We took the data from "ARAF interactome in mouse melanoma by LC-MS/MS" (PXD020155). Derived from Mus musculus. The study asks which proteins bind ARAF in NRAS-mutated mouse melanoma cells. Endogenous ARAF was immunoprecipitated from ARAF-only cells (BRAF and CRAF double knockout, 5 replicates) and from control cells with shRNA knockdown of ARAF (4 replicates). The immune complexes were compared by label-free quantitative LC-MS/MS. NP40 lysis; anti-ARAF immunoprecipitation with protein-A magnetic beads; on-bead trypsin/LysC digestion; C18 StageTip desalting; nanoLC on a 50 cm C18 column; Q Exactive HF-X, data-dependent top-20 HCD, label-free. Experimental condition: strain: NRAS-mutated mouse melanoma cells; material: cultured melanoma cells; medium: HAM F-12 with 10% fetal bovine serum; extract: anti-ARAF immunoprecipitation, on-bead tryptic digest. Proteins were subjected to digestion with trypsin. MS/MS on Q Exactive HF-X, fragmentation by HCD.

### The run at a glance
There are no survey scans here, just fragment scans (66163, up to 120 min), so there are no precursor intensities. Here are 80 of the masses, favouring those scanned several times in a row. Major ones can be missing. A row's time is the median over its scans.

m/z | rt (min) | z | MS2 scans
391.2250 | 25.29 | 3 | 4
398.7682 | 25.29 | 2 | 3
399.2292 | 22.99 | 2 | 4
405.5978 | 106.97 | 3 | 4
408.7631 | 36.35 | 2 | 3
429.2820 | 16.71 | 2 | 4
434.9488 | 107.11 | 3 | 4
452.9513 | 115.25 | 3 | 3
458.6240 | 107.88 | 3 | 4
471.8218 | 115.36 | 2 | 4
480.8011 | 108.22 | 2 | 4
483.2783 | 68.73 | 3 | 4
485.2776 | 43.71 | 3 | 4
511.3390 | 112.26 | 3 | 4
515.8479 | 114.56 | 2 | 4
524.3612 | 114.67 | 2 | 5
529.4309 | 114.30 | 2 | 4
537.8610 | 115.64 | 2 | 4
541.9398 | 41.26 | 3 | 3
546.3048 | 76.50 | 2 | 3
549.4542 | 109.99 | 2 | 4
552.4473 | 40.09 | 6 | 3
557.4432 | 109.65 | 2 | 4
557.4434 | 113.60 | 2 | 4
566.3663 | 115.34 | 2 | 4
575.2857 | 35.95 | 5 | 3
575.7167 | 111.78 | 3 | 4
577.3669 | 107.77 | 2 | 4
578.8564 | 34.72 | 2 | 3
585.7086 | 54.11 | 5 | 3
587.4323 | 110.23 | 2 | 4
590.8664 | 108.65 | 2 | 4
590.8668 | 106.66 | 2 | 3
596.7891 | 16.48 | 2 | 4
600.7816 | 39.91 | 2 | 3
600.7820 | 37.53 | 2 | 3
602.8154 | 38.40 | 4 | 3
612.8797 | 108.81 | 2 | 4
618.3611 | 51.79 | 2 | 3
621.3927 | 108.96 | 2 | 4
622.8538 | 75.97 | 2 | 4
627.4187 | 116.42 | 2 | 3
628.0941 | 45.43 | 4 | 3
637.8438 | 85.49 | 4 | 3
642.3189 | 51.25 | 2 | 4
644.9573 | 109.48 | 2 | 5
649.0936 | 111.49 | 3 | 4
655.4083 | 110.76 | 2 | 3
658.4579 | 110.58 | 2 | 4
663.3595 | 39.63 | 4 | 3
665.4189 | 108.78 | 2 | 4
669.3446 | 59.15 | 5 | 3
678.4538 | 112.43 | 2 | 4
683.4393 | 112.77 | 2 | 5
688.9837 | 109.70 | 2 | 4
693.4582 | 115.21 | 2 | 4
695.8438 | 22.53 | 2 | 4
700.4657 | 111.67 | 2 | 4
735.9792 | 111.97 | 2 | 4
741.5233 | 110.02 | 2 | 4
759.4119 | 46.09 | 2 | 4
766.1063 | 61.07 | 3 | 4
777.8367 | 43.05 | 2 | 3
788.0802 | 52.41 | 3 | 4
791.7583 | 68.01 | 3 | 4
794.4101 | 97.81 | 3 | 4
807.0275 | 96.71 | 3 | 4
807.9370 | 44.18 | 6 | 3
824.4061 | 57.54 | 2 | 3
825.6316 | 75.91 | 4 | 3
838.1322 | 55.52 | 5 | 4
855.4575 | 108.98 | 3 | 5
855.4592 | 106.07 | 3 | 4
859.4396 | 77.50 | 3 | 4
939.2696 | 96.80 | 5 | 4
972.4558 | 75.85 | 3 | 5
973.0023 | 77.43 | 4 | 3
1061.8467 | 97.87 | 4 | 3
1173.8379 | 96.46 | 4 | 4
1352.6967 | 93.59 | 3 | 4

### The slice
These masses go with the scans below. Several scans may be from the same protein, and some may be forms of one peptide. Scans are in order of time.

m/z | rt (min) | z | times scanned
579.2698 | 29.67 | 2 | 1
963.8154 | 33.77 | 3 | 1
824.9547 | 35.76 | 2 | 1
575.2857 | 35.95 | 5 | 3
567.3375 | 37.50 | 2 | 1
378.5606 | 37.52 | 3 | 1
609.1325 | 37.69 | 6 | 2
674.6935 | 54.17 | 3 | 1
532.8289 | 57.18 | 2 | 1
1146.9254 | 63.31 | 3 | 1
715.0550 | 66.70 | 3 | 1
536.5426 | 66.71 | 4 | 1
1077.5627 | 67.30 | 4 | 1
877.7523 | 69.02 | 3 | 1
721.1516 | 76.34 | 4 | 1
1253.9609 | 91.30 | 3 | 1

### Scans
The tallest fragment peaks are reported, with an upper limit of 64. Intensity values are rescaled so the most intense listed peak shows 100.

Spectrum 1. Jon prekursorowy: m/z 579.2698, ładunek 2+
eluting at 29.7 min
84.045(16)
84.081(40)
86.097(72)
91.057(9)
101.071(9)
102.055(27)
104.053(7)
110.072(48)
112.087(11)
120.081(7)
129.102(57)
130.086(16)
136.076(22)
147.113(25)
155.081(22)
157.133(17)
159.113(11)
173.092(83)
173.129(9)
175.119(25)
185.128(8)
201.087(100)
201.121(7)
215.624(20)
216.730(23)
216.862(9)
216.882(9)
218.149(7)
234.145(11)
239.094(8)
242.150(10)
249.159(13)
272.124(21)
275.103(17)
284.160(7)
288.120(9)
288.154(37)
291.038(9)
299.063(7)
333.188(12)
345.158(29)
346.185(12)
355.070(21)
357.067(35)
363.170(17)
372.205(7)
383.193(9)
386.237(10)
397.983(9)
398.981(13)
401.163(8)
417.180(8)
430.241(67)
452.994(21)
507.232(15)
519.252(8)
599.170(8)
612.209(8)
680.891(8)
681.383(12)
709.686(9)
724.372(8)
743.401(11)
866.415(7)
Peak labels: none
Top hit: unassigned

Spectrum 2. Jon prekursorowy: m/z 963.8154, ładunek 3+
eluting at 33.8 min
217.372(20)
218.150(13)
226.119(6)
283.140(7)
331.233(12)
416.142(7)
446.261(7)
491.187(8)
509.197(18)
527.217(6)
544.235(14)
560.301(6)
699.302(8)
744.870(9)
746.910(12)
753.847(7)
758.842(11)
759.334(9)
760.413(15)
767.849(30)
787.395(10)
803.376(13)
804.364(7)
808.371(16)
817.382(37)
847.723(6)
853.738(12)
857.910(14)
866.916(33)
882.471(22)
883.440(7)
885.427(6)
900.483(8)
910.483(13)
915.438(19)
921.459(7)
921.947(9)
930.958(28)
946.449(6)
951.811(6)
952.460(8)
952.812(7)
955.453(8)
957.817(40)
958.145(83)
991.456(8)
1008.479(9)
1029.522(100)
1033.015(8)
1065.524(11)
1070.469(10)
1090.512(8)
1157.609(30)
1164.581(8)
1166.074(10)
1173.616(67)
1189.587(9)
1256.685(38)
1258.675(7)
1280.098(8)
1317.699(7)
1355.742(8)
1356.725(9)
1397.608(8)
Peak labels: y2 +AK = 218.150, y3 +I = 331.233, y4 +D = 446.261, y5 +N = 560.301, y7 +TV = 760.413, y10 +PGD = 1029.522, y11 +K = 1157.609, y12 +V = 1256.685, y13 +V = 1355.742, y14(2+) +H = 746.910, y18(2+) = 910.483, y23(2+) = 1173.616, b4 = 416.142, b5 +K = 544.235, b9 = 955.453, b10 +D = 1070.469, b14 = 1397.608, b15(2+) +H = 767.849, b16(2+) +V = 817.382, b17(2+) +V = 866.916, b18(2+) +K = 930.958, b21(2+) +PGD = 1065.524, b25(2+) = 1280.098, y9-17 = 915.438, y23-18(2+) = 1164.581, b5-17 = 527.217, b15-18(2+) = 758.842, b15-17(2+) = 759.334, b16-18(2+) = 808.371, b17-18(2+) = 857.910, b18-18(2+) = 921.947, p-18(3+) = 957.817, p-17(3+) = 958.145
Top hit: EDGNKPGKEDGNGVHVVKPGDTVNDIAK
How sure: firm, 99%
Competing matches: none

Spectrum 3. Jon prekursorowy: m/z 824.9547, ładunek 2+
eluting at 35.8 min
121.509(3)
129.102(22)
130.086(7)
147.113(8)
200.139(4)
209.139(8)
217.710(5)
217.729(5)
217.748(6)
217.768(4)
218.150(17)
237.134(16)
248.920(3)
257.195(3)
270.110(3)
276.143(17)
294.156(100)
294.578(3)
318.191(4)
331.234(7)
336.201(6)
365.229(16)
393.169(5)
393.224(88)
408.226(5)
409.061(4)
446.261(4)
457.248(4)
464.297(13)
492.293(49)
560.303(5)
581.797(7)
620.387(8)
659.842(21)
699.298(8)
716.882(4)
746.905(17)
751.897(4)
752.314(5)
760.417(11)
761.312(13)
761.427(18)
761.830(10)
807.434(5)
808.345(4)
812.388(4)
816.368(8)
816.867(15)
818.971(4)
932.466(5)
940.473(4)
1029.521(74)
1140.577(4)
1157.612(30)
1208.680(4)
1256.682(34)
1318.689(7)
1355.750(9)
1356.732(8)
Against scan 2, the neutral mass is about 1240.53 Da lighter. The peaks in common include that scan's y4, y5, y7, y10, y11, y12, y13 and y14(2+). Shifted by that mass, divided by the ion's charge: that scan's b25(2+) to 659.842 (b13(2+) here).
Peak labels: y1 +K = 147.113, y2 +A = 218.150, y3 +I = 331.234, y4 +D = 446.261, y5 +N = 560.303, y7 +TV = 760.417, y9 +GD = 932.466, y10 +P = 1029.521, y11 +K = 1157.612, y12 +V = 1256.682, y13 +V = 1355.750, y14(2+) +H = 746.905, b3 +GVH = 294.156, b4 +V = 393.224, b5 +V = 492.293, b6 +K = 620.387, b13(2+) = 659.842, b15(2+) +IA = 751.897, y1-17 = 130.086, y2-18 = 200.139, b3-18 = 276.143, a2 = 129.102, a4 = 365.229, a5 = 464.297, int VH-28 = 209.139, int VH = 237.134, int PGD = 270.110, int VHV = 336.201
Top hit: GVHVVKPGDTVNDIAK
How sure: firm, 99%
Competing matches: none

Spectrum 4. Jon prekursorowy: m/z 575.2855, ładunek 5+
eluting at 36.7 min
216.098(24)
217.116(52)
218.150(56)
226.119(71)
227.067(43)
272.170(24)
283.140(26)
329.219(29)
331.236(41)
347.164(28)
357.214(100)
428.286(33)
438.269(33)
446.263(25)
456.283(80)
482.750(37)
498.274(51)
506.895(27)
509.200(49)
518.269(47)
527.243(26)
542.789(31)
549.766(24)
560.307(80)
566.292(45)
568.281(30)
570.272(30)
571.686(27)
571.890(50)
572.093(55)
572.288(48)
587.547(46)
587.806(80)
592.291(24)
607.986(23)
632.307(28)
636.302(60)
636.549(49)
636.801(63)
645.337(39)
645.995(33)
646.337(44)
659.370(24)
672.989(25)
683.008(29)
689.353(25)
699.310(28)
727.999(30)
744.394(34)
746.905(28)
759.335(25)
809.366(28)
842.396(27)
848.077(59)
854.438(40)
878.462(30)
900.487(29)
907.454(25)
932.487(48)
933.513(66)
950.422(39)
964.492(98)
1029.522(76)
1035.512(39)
Peak labels: y2 +AK = 218.150, y3 +I = 331.236, y4 +D = 446.263, y5 +N = 560.307, y6 +V = 659.370, y9 +GDT = 932.487, y10 +P = 1029.522, y14(2+) = 746.905, y14(3+) = 498.274, b8 = 809.366, b15(2+) = 759.335, b25(3+) = 848.077, b2-18 = 227.067, b5-18 = 509.200, p-18(5+) = 571.686, p-17(5+) = 571.890, int GN[Ammonia-loss]K = 283.140, int PGKED = 527.243, p-17(5+)+i = 572.093
Top hit: EDGN[Ammonia-loss]KPGKEDGNGVHVVKPGDTVNDIAK
How sure: speculative, 25%
Competing matches: EDGNKPGKEDGN[Ammonia-loss]GVHVVKPGDTVNDIAK - speculative, 10%
Localization is not certain.

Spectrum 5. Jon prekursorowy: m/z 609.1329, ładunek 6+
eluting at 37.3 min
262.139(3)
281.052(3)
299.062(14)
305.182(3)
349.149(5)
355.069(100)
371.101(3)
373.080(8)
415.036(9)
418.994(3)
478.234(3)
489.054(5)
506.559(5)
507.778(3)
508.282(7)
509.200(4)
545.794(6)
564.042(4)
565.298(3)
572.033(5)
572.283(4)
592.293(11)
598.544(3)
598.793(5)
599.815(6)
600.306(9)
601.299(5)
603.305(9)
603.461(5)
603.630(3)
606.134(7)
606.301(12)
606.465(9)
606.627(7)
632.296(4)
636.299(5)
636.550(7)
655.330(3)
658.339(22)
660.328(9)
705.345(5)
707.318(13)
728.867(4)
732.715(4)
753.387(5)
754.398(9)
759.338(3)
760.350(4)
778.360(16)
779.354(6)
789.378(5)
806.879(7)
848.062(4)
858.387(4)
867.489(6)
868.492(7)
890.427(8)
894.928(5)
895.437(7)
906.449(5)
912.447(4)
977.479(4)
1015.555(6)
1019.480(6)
Peak labels: y2 +DK = 262.139, y6 = 592.293, y7 +N[Deamidated] = 707.318, y8 +A = 778.360, y9 +K = 906.449, y10 +A = 977.479, y11(2+) +I = 545.794, y12(2+) +D = 603.305, y13(2+) +N = 660.328, y18(2+) = 894.928, b9(2+) = 478.234, y8-18 = 760.350, b15-17(2+) = 759.338, b17-17(2+) = 858.387, p-17(6+) = 606.134, p-17(6+)+i = 606.301, p-17(6+)+2i = 606.465, p-17(6+)+3i = 606.627, y18(2+)+i = 895.437
Top hit: EDGNKPGKEDGNGVHVVKPGDTVNDIAKAN[Deamidated]GTTADK at M+1
How sure: tentative, 60%
Competing matches: none

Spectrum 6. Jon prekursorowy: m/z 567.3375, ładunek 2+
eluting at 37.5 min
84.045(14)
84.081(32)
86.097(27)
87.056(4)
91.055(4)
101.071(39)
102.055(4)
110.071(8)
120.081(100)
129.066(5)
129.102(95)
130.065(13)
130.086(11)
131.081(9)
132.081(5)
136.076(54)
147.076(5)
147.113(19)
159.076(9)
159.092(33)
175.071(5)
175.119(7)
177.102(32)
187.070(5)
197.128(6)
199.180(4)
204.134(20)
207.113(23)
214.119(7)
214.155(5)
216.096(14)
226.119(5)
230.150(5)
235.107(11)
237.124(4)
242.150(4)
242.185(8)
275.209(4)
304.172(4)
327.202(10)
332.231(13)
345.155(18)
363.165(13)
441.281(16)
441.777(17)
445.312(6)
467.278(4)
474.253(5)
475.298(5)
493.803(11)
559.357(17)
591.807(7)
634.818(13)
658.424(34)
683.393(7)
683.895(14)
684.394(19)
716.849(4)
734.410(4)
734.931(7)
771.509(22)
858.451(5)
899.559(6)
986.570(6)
Peak labels: y1 +K = 147.113, y2 +G = 204.134, y3 +K = 332.231, y4 +L = 445.312, y5 +N = 559.357, y6 +V = 658.424, y7 +I = 771.509, y8 +Q = 899.559, y9(2+) +S = 493.803, b2 +FS = 235.107, b3 +Q = 363.165, y1-18 = 129.102, y1-17 = 130.086, y8-17(2+) = 441.777, b3-18 = 345.155, a2 = 207.113, int IVN = 327.202, imm Q-17 = 84.045, imm K-17 = 84.081, imm L/I = 86.097, imm N = 87.056, imm Q = 101.071, imm F = 120.081
Top hit: FSQIVNLKGK
How sure: firm, 99%
Competing matches: none

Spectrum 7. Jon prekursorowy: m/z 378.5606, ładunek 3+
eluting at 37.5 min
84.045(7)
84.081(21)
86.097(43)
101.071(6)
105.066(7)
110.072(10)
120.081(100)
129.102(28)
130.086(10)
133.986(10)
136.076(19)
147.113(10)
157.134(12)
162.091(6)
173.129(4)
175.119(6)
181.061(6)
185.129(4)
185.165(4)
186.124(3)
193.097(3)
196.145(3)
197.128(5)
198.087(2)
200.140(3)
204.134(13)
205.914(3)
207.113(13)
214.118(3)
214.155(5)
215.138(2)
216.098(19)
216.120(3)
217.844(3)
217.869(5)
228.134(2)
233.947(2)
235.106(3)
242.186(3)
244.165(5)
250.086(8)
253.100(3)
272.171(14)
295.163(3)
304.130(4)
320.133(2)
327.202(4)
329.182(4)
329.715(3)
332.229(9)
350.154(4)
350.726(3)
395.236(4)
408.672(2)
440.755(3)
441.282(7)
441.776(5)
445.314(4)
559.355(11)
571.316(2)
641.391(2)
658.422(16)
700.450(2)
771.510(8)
The same neutral mass as scan 6, in a different charge state and at about the same time. Recurring here: scan 6's b2, y1, y2, y3, y4, y5, y6 and y7.
Peak labels: y1 +K = 147.113, y2 +G = 204.134, y3 +K = 332.229, y4 +L = 445.314, y5 +N = 559.355, y6 +V = 658.422, y6(2+) = 329.715, y7 +I = 771.510, b2 +FS = 235.106, y1-18 = 129.102, y1-17 = 130.086, y2-18 = 186.124, y6-17 = 641.391, y8-17(2+) = 441.776, a2 = 207.113, int SQ-18 = 198.087, int NL-28 = 200.140, int VN = 214.118, int SQ = 216.098, int NL = 228.134, int LK = 242.186, int IVN = 327.202, int SQI = 329.182, imm Q-17 = 84.045, imm K-17 = 84.081, imm L/I = 86.097, imm Q = 101.071, imm F = 120.081
Top hit: FSQIVNLKGK
How sure: firm, 99%
Competing matches: none

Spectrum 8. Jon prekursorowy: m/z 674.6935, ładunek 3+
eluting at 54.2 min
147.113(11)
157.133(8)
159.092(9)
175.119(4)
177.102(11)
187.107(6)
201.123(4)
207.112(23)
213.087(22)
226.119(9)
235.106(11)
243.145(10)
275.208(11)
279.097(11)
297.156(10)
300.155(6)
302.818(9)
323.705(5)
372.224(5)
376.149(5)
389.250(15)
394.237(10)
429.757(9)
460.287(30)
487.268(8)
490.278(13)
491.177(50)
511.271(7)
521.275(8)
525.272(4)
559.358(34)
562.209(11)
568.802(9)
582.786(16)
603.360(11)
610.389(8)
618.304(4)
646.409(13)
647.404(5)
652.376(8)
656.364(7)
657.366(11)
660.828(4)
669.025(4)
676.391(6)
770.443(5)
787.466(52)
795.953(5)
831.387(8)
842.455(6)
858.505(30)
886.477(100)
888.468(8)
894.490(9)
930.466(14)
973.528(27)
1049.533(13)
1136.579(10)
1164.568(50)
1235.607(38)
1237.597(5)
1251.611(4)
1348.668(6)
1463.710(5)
Peak labels: none
Top hit: no confident match

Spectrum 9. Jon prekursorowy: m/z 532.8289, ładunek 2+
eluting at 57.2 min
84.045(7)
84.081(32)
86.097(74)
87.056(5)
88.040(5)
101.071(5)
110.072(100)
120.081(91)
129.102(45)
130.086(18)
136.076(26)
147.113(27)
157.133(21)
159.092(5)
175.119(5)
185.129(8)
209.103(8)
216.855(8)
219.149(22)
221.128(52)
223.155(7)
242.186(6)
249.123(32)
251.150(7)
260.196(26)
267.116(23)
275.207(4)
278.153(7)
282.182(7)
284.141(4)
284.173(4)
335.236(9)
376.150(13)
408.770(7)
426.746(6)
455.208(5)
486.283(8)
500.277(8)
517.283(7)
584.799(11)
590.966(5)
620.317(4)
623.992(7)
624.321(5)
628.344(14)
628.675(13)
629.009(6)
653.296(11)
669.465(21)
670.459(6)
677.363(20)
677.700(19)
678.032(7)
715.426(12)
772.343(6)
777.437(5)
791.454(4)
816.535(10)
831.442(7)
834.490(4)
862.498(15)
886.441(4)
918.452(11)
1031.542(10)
Peak labels: y1 +K = 147.113, y2 +K = 275.207, y6 = 669.465, y6(2+) = 335.236, y7 +F = 816.535, y7(2+) = 408.770, b2 +TF = 249.123, b6 = 677.363, y1-18 = 129.102, y1-17 = 130.086, a2 = 221.128, int PLA = 282.182, imm K-17 = 84.081, imm L/I = 86.097, imm F = 120.081
Top hit: TFFPLALKK
How sure: firm, 99%
Competing matches: none

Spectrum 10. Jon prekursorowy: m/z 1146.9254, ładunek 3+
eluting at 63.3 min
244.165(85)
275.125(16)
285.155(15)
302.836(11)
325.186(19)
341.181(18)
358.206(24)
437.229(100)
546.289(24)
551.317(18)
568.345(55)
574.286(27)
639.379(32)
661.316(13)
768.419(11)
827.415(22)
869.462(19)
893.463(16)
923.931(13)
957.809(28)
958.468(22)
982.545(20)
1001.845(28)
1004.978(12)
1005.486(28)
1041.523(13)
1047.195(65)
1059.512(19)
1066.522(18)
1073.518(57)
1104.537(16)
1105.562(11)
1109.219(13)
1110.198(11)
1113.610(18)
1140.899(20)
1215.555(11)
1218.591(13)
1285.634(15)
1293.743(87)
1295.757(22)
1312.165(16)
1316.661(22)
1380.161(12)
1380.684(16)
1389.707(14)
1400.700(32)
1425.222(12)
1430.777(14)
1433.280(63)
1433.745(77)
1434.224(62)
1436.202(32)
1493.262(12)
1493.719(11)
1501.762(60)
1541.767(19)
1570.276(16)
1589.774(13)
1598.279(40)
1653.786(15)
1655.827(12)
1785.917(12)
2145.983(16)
Peak labels: y2 +PK = 244.165, y3 +N = 358.206, y5 +PL = 568.345, y6 +A = 639.379, y7 +E = 768.419, y8 +T = 869.462, y9 +L = 982.545, y12 +PTL = 1293.743, y13 +H = 1430.777, y16 +PEE = 1785.917, y16(2+) = 893.463, y24(2+) = 1389.707, y26(2+) +HS = 1501.762, y27(2+) +H = 1570.276, y27(3+) = 1047.195, y28(3+) +W = 1109.219, b3 +IWH = 437.229, b4 +H = 574.286, b5 +S = 661.316, b13 = 1653.786, b13(2+) = 827.415, b16(2+) +PEE = 1004.978, b17 +H = 2145.983, b17(2+) = 1073.518, b21(2+) = 1285.634, b23(2+) +TE = 1400.700, b24(2+) +A = 1436.202, b27(2+) +PLN = 1598.279, y3-17 = 341.181, y5-17 = 551.317, y24-18(2+) = 1380.684, y26-17(2+) = 1493.262, b27-17(2+) = 1589.774, a4 = 546.289, p-18(3+) = 1140.899, int HH = 275.125, int PLN = 325.186, b16(2+)+i = 1005.486
Top hit: IWHHSFYNELRVAPEEHPTLLTEAPLNPK
How sure: firm, 99%
Competing matches: none

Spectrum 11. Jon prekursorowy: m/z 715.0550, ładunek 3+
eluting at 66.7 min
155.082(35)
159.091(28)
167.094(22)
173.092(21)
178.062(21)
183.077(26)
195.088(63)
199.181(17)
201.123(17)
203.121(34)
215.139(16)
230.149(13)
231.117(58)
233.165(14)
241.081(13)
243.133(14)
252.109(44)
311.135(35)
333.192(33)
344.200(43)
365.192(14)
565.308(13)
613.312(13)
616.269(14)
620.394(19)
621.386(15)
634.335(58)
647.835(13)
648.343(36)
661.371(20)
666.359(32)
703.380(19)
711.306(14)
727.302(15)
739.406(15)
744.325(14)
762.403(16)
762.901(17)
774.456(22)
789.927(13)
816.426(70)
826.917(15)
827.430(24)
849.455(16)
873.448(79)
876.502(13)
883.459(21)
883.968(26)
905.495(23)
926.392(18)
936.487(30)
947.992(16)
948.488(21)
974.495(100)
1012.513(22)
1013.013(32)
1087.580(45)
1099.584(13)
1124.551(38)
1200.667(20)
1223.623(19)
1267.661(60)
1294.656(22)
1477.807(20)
Peak labels: y2 +WK = 333.192, y6 = 661.371, y7 +I = 774.456, y8 +M = 905.495, y10 +GH = 1099.584, y12 +PA = 1267.661, y12(2+) = 634.335, y14 +PL = 1477.807, y14(2+) = 739.406, y15(2+) +T = 789.927, b2 +GH = 195.088, b3 +G = 252.109, b4 +L = 365.192, b6 +SI = 565.308, b7 +T = 666.359, b9 +PL = 876.502, b18(2+) = 849.455, b7-18 = 648.343, a2 = 167.094, imm W = 159.091
Top hit: GHGLSITPLPAGHMIGGTIWK
How sure: firm, 99%
Competing matches: none
Further peaks fit a co-eluting peptide: MVIITGPPEAQFK (2+), giving b2 = 231.117, b3 = 344.200, y7 = 816.426, y8 = 873.448, y9 = 974.495, y10 = 1087.580, y11 = 1200.667

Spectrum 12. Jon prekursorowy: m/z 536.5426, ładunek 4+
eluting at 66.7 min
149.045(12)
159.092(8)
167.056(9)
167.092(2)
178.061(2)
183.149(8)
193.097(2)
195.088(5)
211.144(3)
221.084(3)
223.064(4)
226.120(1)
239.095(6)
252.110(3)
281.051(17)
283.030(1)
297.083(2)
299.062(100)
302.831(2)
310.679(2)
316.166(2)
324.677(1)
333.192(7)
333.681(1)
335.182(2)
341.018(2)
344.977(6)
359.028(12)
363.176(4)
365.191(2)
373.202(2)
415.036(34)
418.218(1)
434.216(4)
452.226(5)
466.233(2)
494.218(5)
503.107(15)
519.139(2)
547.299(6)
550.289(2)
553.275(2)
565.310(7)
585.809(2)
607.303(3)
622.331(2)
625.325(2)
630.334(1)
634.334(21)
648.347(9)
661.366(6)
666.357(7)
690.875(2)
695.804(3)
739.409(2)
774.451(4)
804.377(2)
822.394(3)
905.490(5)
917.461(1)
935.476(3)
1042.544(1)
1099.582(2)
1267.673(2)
The same neutral mass as scan 11, at another charge and at about the same time. Shared peaks include that scan's y2, y6, y7, y8, y10, y12, y12(2+) and y14(2+).
Peak labels: y2 +WK = 333.192, y6 = 661.366, y7 +I = 774.451, y8 +M = 905.490, y9 +H = 1042.544, y10 +G = 1099.582, y10(2+) = 550.289, y11(2+) +A = 585.809, y12 +P = 1267.673, y12(2+) = 634.334, y13(2+) +L = 690.875, y14(2+) +P = 739.409, b2 +GH = 195.088, b3 +G = 252.110, b4 +L = 365.191, b5 +S = 452.226, b6 +I = 565.310, b7 +T = 666.357, b7(2+) = 333.681, y2-17 = 316.166, y12-18(2+) = 625.325, b5-18 = 434.216, b6-18 = 547.299, b7-18 = 648.347, b7-18(2+) = 324.677, b8-18(2+) = 373.202, a2 = 167.092, int PAG = 226.120, int PAGH = 363.176, int PAGHM = 494.218, int PAGHMI = 607.303, imm W = 159.092
Top hit: GHGLSITPLPAGHMIGGTIWK
How sure: firm, 99%
Competing matches: none

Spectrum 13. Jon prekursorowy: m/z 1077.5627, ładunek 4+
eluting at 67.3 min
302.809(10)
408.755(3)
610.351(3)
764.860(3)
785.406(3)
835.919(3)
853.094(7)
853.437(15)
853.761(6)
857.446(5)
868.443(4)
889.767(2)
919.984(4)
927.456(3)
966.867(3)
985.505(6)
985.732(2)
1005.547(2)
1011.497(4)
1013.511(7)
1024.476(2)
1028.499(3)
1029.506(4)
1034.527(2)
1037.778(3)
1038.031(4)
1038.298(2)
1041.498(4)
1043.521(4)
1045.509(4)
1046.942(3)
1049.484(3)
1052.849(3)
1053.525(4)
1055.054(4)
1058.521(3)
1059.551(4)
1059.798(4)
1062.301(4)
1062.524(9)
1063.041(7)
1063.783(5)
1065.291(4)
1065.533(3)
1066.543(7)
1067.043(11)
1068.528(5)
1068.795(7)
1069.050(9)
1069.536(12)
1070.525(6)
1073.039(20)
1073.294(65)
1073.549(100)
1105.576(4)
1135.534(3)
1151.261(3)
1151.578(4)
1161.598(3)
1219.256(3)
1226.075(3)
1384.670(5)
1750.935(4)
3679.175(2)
Peak labels: none
Top hit: unassigned

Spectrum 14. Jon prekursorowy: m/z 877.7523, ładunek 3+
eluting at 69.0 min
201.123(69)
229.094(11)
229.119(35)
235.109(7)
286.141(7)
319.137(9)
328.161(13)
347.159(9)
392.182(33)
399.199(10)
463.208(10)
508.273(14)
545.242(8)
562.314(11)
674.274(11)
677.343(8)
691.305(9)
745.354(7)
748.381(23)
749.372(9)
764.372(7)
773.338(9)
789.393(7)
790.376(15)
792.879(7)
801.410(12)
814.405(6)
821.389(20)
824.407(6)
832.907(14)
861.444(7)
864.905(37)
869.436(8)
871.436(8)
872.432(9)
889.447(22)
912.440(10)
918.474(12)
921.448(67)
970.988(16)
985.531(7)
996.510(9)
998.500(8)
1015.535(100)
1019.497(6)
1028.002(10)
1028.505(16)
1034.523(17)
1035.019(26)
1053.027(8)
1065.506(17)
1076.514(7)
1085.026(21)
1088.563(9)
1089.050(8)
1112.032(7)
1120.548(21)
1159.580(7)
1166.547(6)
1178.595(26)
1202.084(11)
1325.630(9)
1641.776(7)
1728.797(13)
Peak labels: y4 = 562.314, y5 +D = 677.343, y6 +A = 748.381, y8 +GI = 918.474, y9 +P = 1015.535, y9(2+) = 508.273, y10 +Y = 1178.595, y11 +M[Oxidation] = 1325.630, y13(2+) +TT = 764.372, y14(2+) +G = 792.879, y15 +G = 1641.776, y15(2+) = 821.389, y16 +S = 1728.797, y16(2+) = 864.905, y17(2+) +L = 921.448, y18(2+) +V = 970.988, y19(2+) +N = 1028.002, y20(2+) +N = 1085.026, y21(2+) +A = 1120.548, y22(2+) +Y = 1202.084, b2 +DL = 229.119, b3 +Y = 392.182, b6 +ANN = 691.305, b7 +V = 790.376, y9-17 = 998.500, y15-64(2+) = 789.393, y16-64(2+) = 832.907, y17-64(2+) = 889.447, y17-18(2+) = 912.440, y19-17(2+) = 1019.497, y20-64(2+) = 1053.027, y20-17(2+) = 1076.514, y21-17(2+) = 1112.032, b6-17 = 674.274, b7-17 = 773.338, a2 = 201.123, int NN = 229.094, int YA = 235.109, int NNV = 328.161, int ANNV = 399.199, y19(2+)+i = 1028.505
Top hit: DLYANNVLSGGTTM[Oxidation]YPGIADRMQK
How sure: firm, 99%
Competing matches: none

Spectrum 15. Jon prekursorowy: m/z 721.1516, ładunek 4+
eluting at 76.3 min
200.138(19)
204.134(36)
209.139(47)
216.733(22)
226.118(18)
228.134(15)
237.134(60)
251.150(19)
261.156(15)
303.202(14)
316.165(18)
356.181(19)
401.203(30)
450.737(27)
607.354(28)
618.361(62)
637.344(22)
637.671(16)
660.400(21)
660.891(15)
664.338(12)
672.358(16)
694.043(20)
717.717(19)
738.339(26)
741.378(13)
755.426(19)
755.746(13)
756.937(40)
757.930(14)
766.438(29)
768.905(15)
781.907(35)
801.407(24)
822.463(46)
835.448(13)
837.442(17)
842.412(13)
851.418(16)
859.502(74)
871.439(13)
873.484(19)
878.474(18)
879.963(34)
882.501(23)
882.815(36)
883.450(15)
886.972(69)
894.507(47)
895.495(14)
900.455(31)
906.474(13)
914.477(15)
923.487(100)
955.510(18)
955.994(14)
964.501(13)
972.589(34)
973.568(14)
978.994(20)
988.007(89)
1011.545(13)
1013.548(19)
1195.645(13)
Peak labels: y2 +GK = 204.134, y3 +V = 303.202, y5(2+) +FA = 261.156, y6 +P = 618.361, y9 +GAL = 859.502, y10 +L = 972.589, y13(2+) +PLH = 660.400, y15(2+) +PD = 766.438, y17(2+) +SH = 878.474, y25(3+) = 882.501, b2 +HV = 237.134, b7 = 801.407, b7(2+) = 401.203, b8 +V = 900.455, b8(2+) = 450.737, b9 +L = 1013.548, b14(2+) = 781.907, b16(2+) +PL = 886.972, b17(2+) +H = 955.510, b17(3+) = 637.344, b19(3+) +LG = 694.043, b20(3+) +A = 717.717, b21(3+) +L = 755.426, y15-17(2+) = 757.930, b3-18 = 356.181, b8-17 = 883.450, b11-18 = 1195.645, a2 = 209.139, int AVG = 228.134, int LH = 251.150, int PFA = 316.165
Top hit: HVHQIDAVLLSHPDPLHLGALPFAVGK
How sure: firm, 99%
Competing matches: none

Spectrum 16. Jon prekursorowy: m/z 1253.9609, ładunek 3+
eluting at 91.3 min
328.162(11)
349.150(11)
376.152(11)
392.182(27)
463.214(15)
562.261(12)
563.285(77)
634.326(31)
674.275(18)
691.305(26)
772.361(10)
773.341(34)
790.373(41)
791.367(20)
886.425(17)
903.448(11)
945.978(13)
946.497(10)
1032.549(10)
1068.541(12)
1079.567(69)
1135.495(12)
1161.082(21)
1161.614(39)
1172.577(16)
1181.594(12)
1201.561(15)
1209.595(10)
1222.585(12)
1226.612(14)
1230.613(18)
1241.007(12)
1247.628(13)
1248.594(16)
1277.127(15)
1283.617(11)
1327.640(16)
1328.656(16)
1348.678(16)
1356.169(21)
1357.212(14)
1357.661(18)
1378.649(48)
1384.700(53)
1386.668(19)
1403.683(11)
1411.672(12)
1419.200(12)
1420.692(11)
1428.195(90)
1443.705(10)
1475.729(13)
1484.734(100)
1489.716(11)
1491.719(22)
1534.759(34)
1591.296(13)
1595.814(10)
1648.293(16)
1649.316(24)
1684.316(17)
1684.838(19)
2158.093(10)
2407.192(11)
Peak labels: y5 = 563.285, y6 +A = 634.326, y10 = 1032.549, y11 +E = 1161.614, y17(2+) = 945.978, y20 +PGI = 2158.093, y20(2+) = 1079.567, y21(2+) +Y = 1161.082, y22(2+) +M = 1226.612, y23(2+) +T = 1277.127, y24(2+) +T = 1327.640, y25(2+) +G = 1356.169, y26(2+) +G = 1384.700, y27(2+) +S = 1428.195, y28(2+) +L = 1484.734, y30(2+) +NV = 1591.296, y31(2+) +N = 1648.293, b3 +DLY = 392.182, b4 +A = 463.214, b6 +NN = 691.305, b7 +V = 790.373, b8 +L = 903.448, y27-18(2+) = 1419.200, y28-18(2+) = 1475.729, b6-17 = 674.275, b7-18 = 772.361, b7-17 = 773.341, b8-17 = 886.425, b26-17(2+) = 1411.672, p-17(3+) = 1247.628, int YAN = 349.150
Top hit: DLYANNVLSGGTTMYPGIADRMQKEITALAPSTMK at M+2
How sure: good, 90%
Competing matches: none

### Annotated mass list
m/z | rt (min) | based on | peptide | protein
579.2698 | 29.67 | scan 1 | unassigned | -
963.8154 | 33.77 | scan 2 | EDGNKPGKEDGNGVHVVKPGDTVNDIAK | spa of Staphylococcus aureus, a contaminant
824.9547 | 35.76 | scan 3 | GVHVVKPGDTVNDIAK | spa of Staphylococcus aureus, a contaminant
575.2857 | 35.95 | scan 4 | EDGN[Ammonia-loss]KPGKEDGNGVHVVKPGDTVNDIAK (only a guess) | spa of Staphylococcus aureus, a contaminant, if the peptide is right
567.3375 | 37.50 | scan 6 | FSQIVNLKGK | Cpsf2
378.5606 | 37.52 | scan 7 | FSQIVNLKGK | Cpsf2
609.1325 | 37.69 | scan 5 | EDGNKPGKEDGNGVHVVKPGDTVNDIAKAN[Deamidated]GTTADK at M+1 (uncertain) | spa of Staphylococcus aureus, a contaminant, if the peptide is right
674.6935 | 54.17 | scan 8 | unassigned | -
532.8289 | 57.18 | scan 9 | TFFPLALKK | Zc2hc1a
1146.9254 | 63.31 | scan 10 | IWHHSFYNELRVAPEEHPTLLTEAPLNPK | Acta2 (or a close relative)
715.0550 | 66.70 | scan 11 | GHGLSITPLPAGHMIGGTIWK | Cpsf2
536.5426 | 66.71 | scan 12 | GHGLSITPLPAGHMIGGTIWK | Cpsf2
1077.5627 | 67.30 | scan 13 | unassigned | -
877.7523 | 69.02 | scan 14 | DLYANNVLSGGTTM[Oxidation]YPGIADRMQK | Acta2 (or a close relative)
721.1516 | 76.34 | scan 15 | HVHQIDAVLLSHPDPLHLGALPFAVGK | Cpsf2
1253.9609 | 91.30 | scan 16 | DLYANNVLSGGTTMYPGIADRMQKEITALAPSTMK at M+2 | Acta2 (or a close relative)

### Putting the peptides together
- Scans 2 and 3: 2 peptides of Immunoglobulin G-binding protein A (spa, P38507, Staphylococcus aureus), a common contaminant. These scans cover residues 401-428 of its 508 residues. Scans 4 and 5 may belong here too.
- Scans 6, 7, 11, 12 and 15: 3 peptides of Cleavage and polyadenylation specificity factor subunit 2 (Cpsf2, O35218). These scans cover residues 51-77 and 131-161 of its 782 residues.
- Scans 10, 14 and 16: 3 peptides of Actin, aortic smooth muscle (Acta2, P62737). These scans cover residues 87-115 and 294-328 of its 377 residues. Each could also come from a close relative.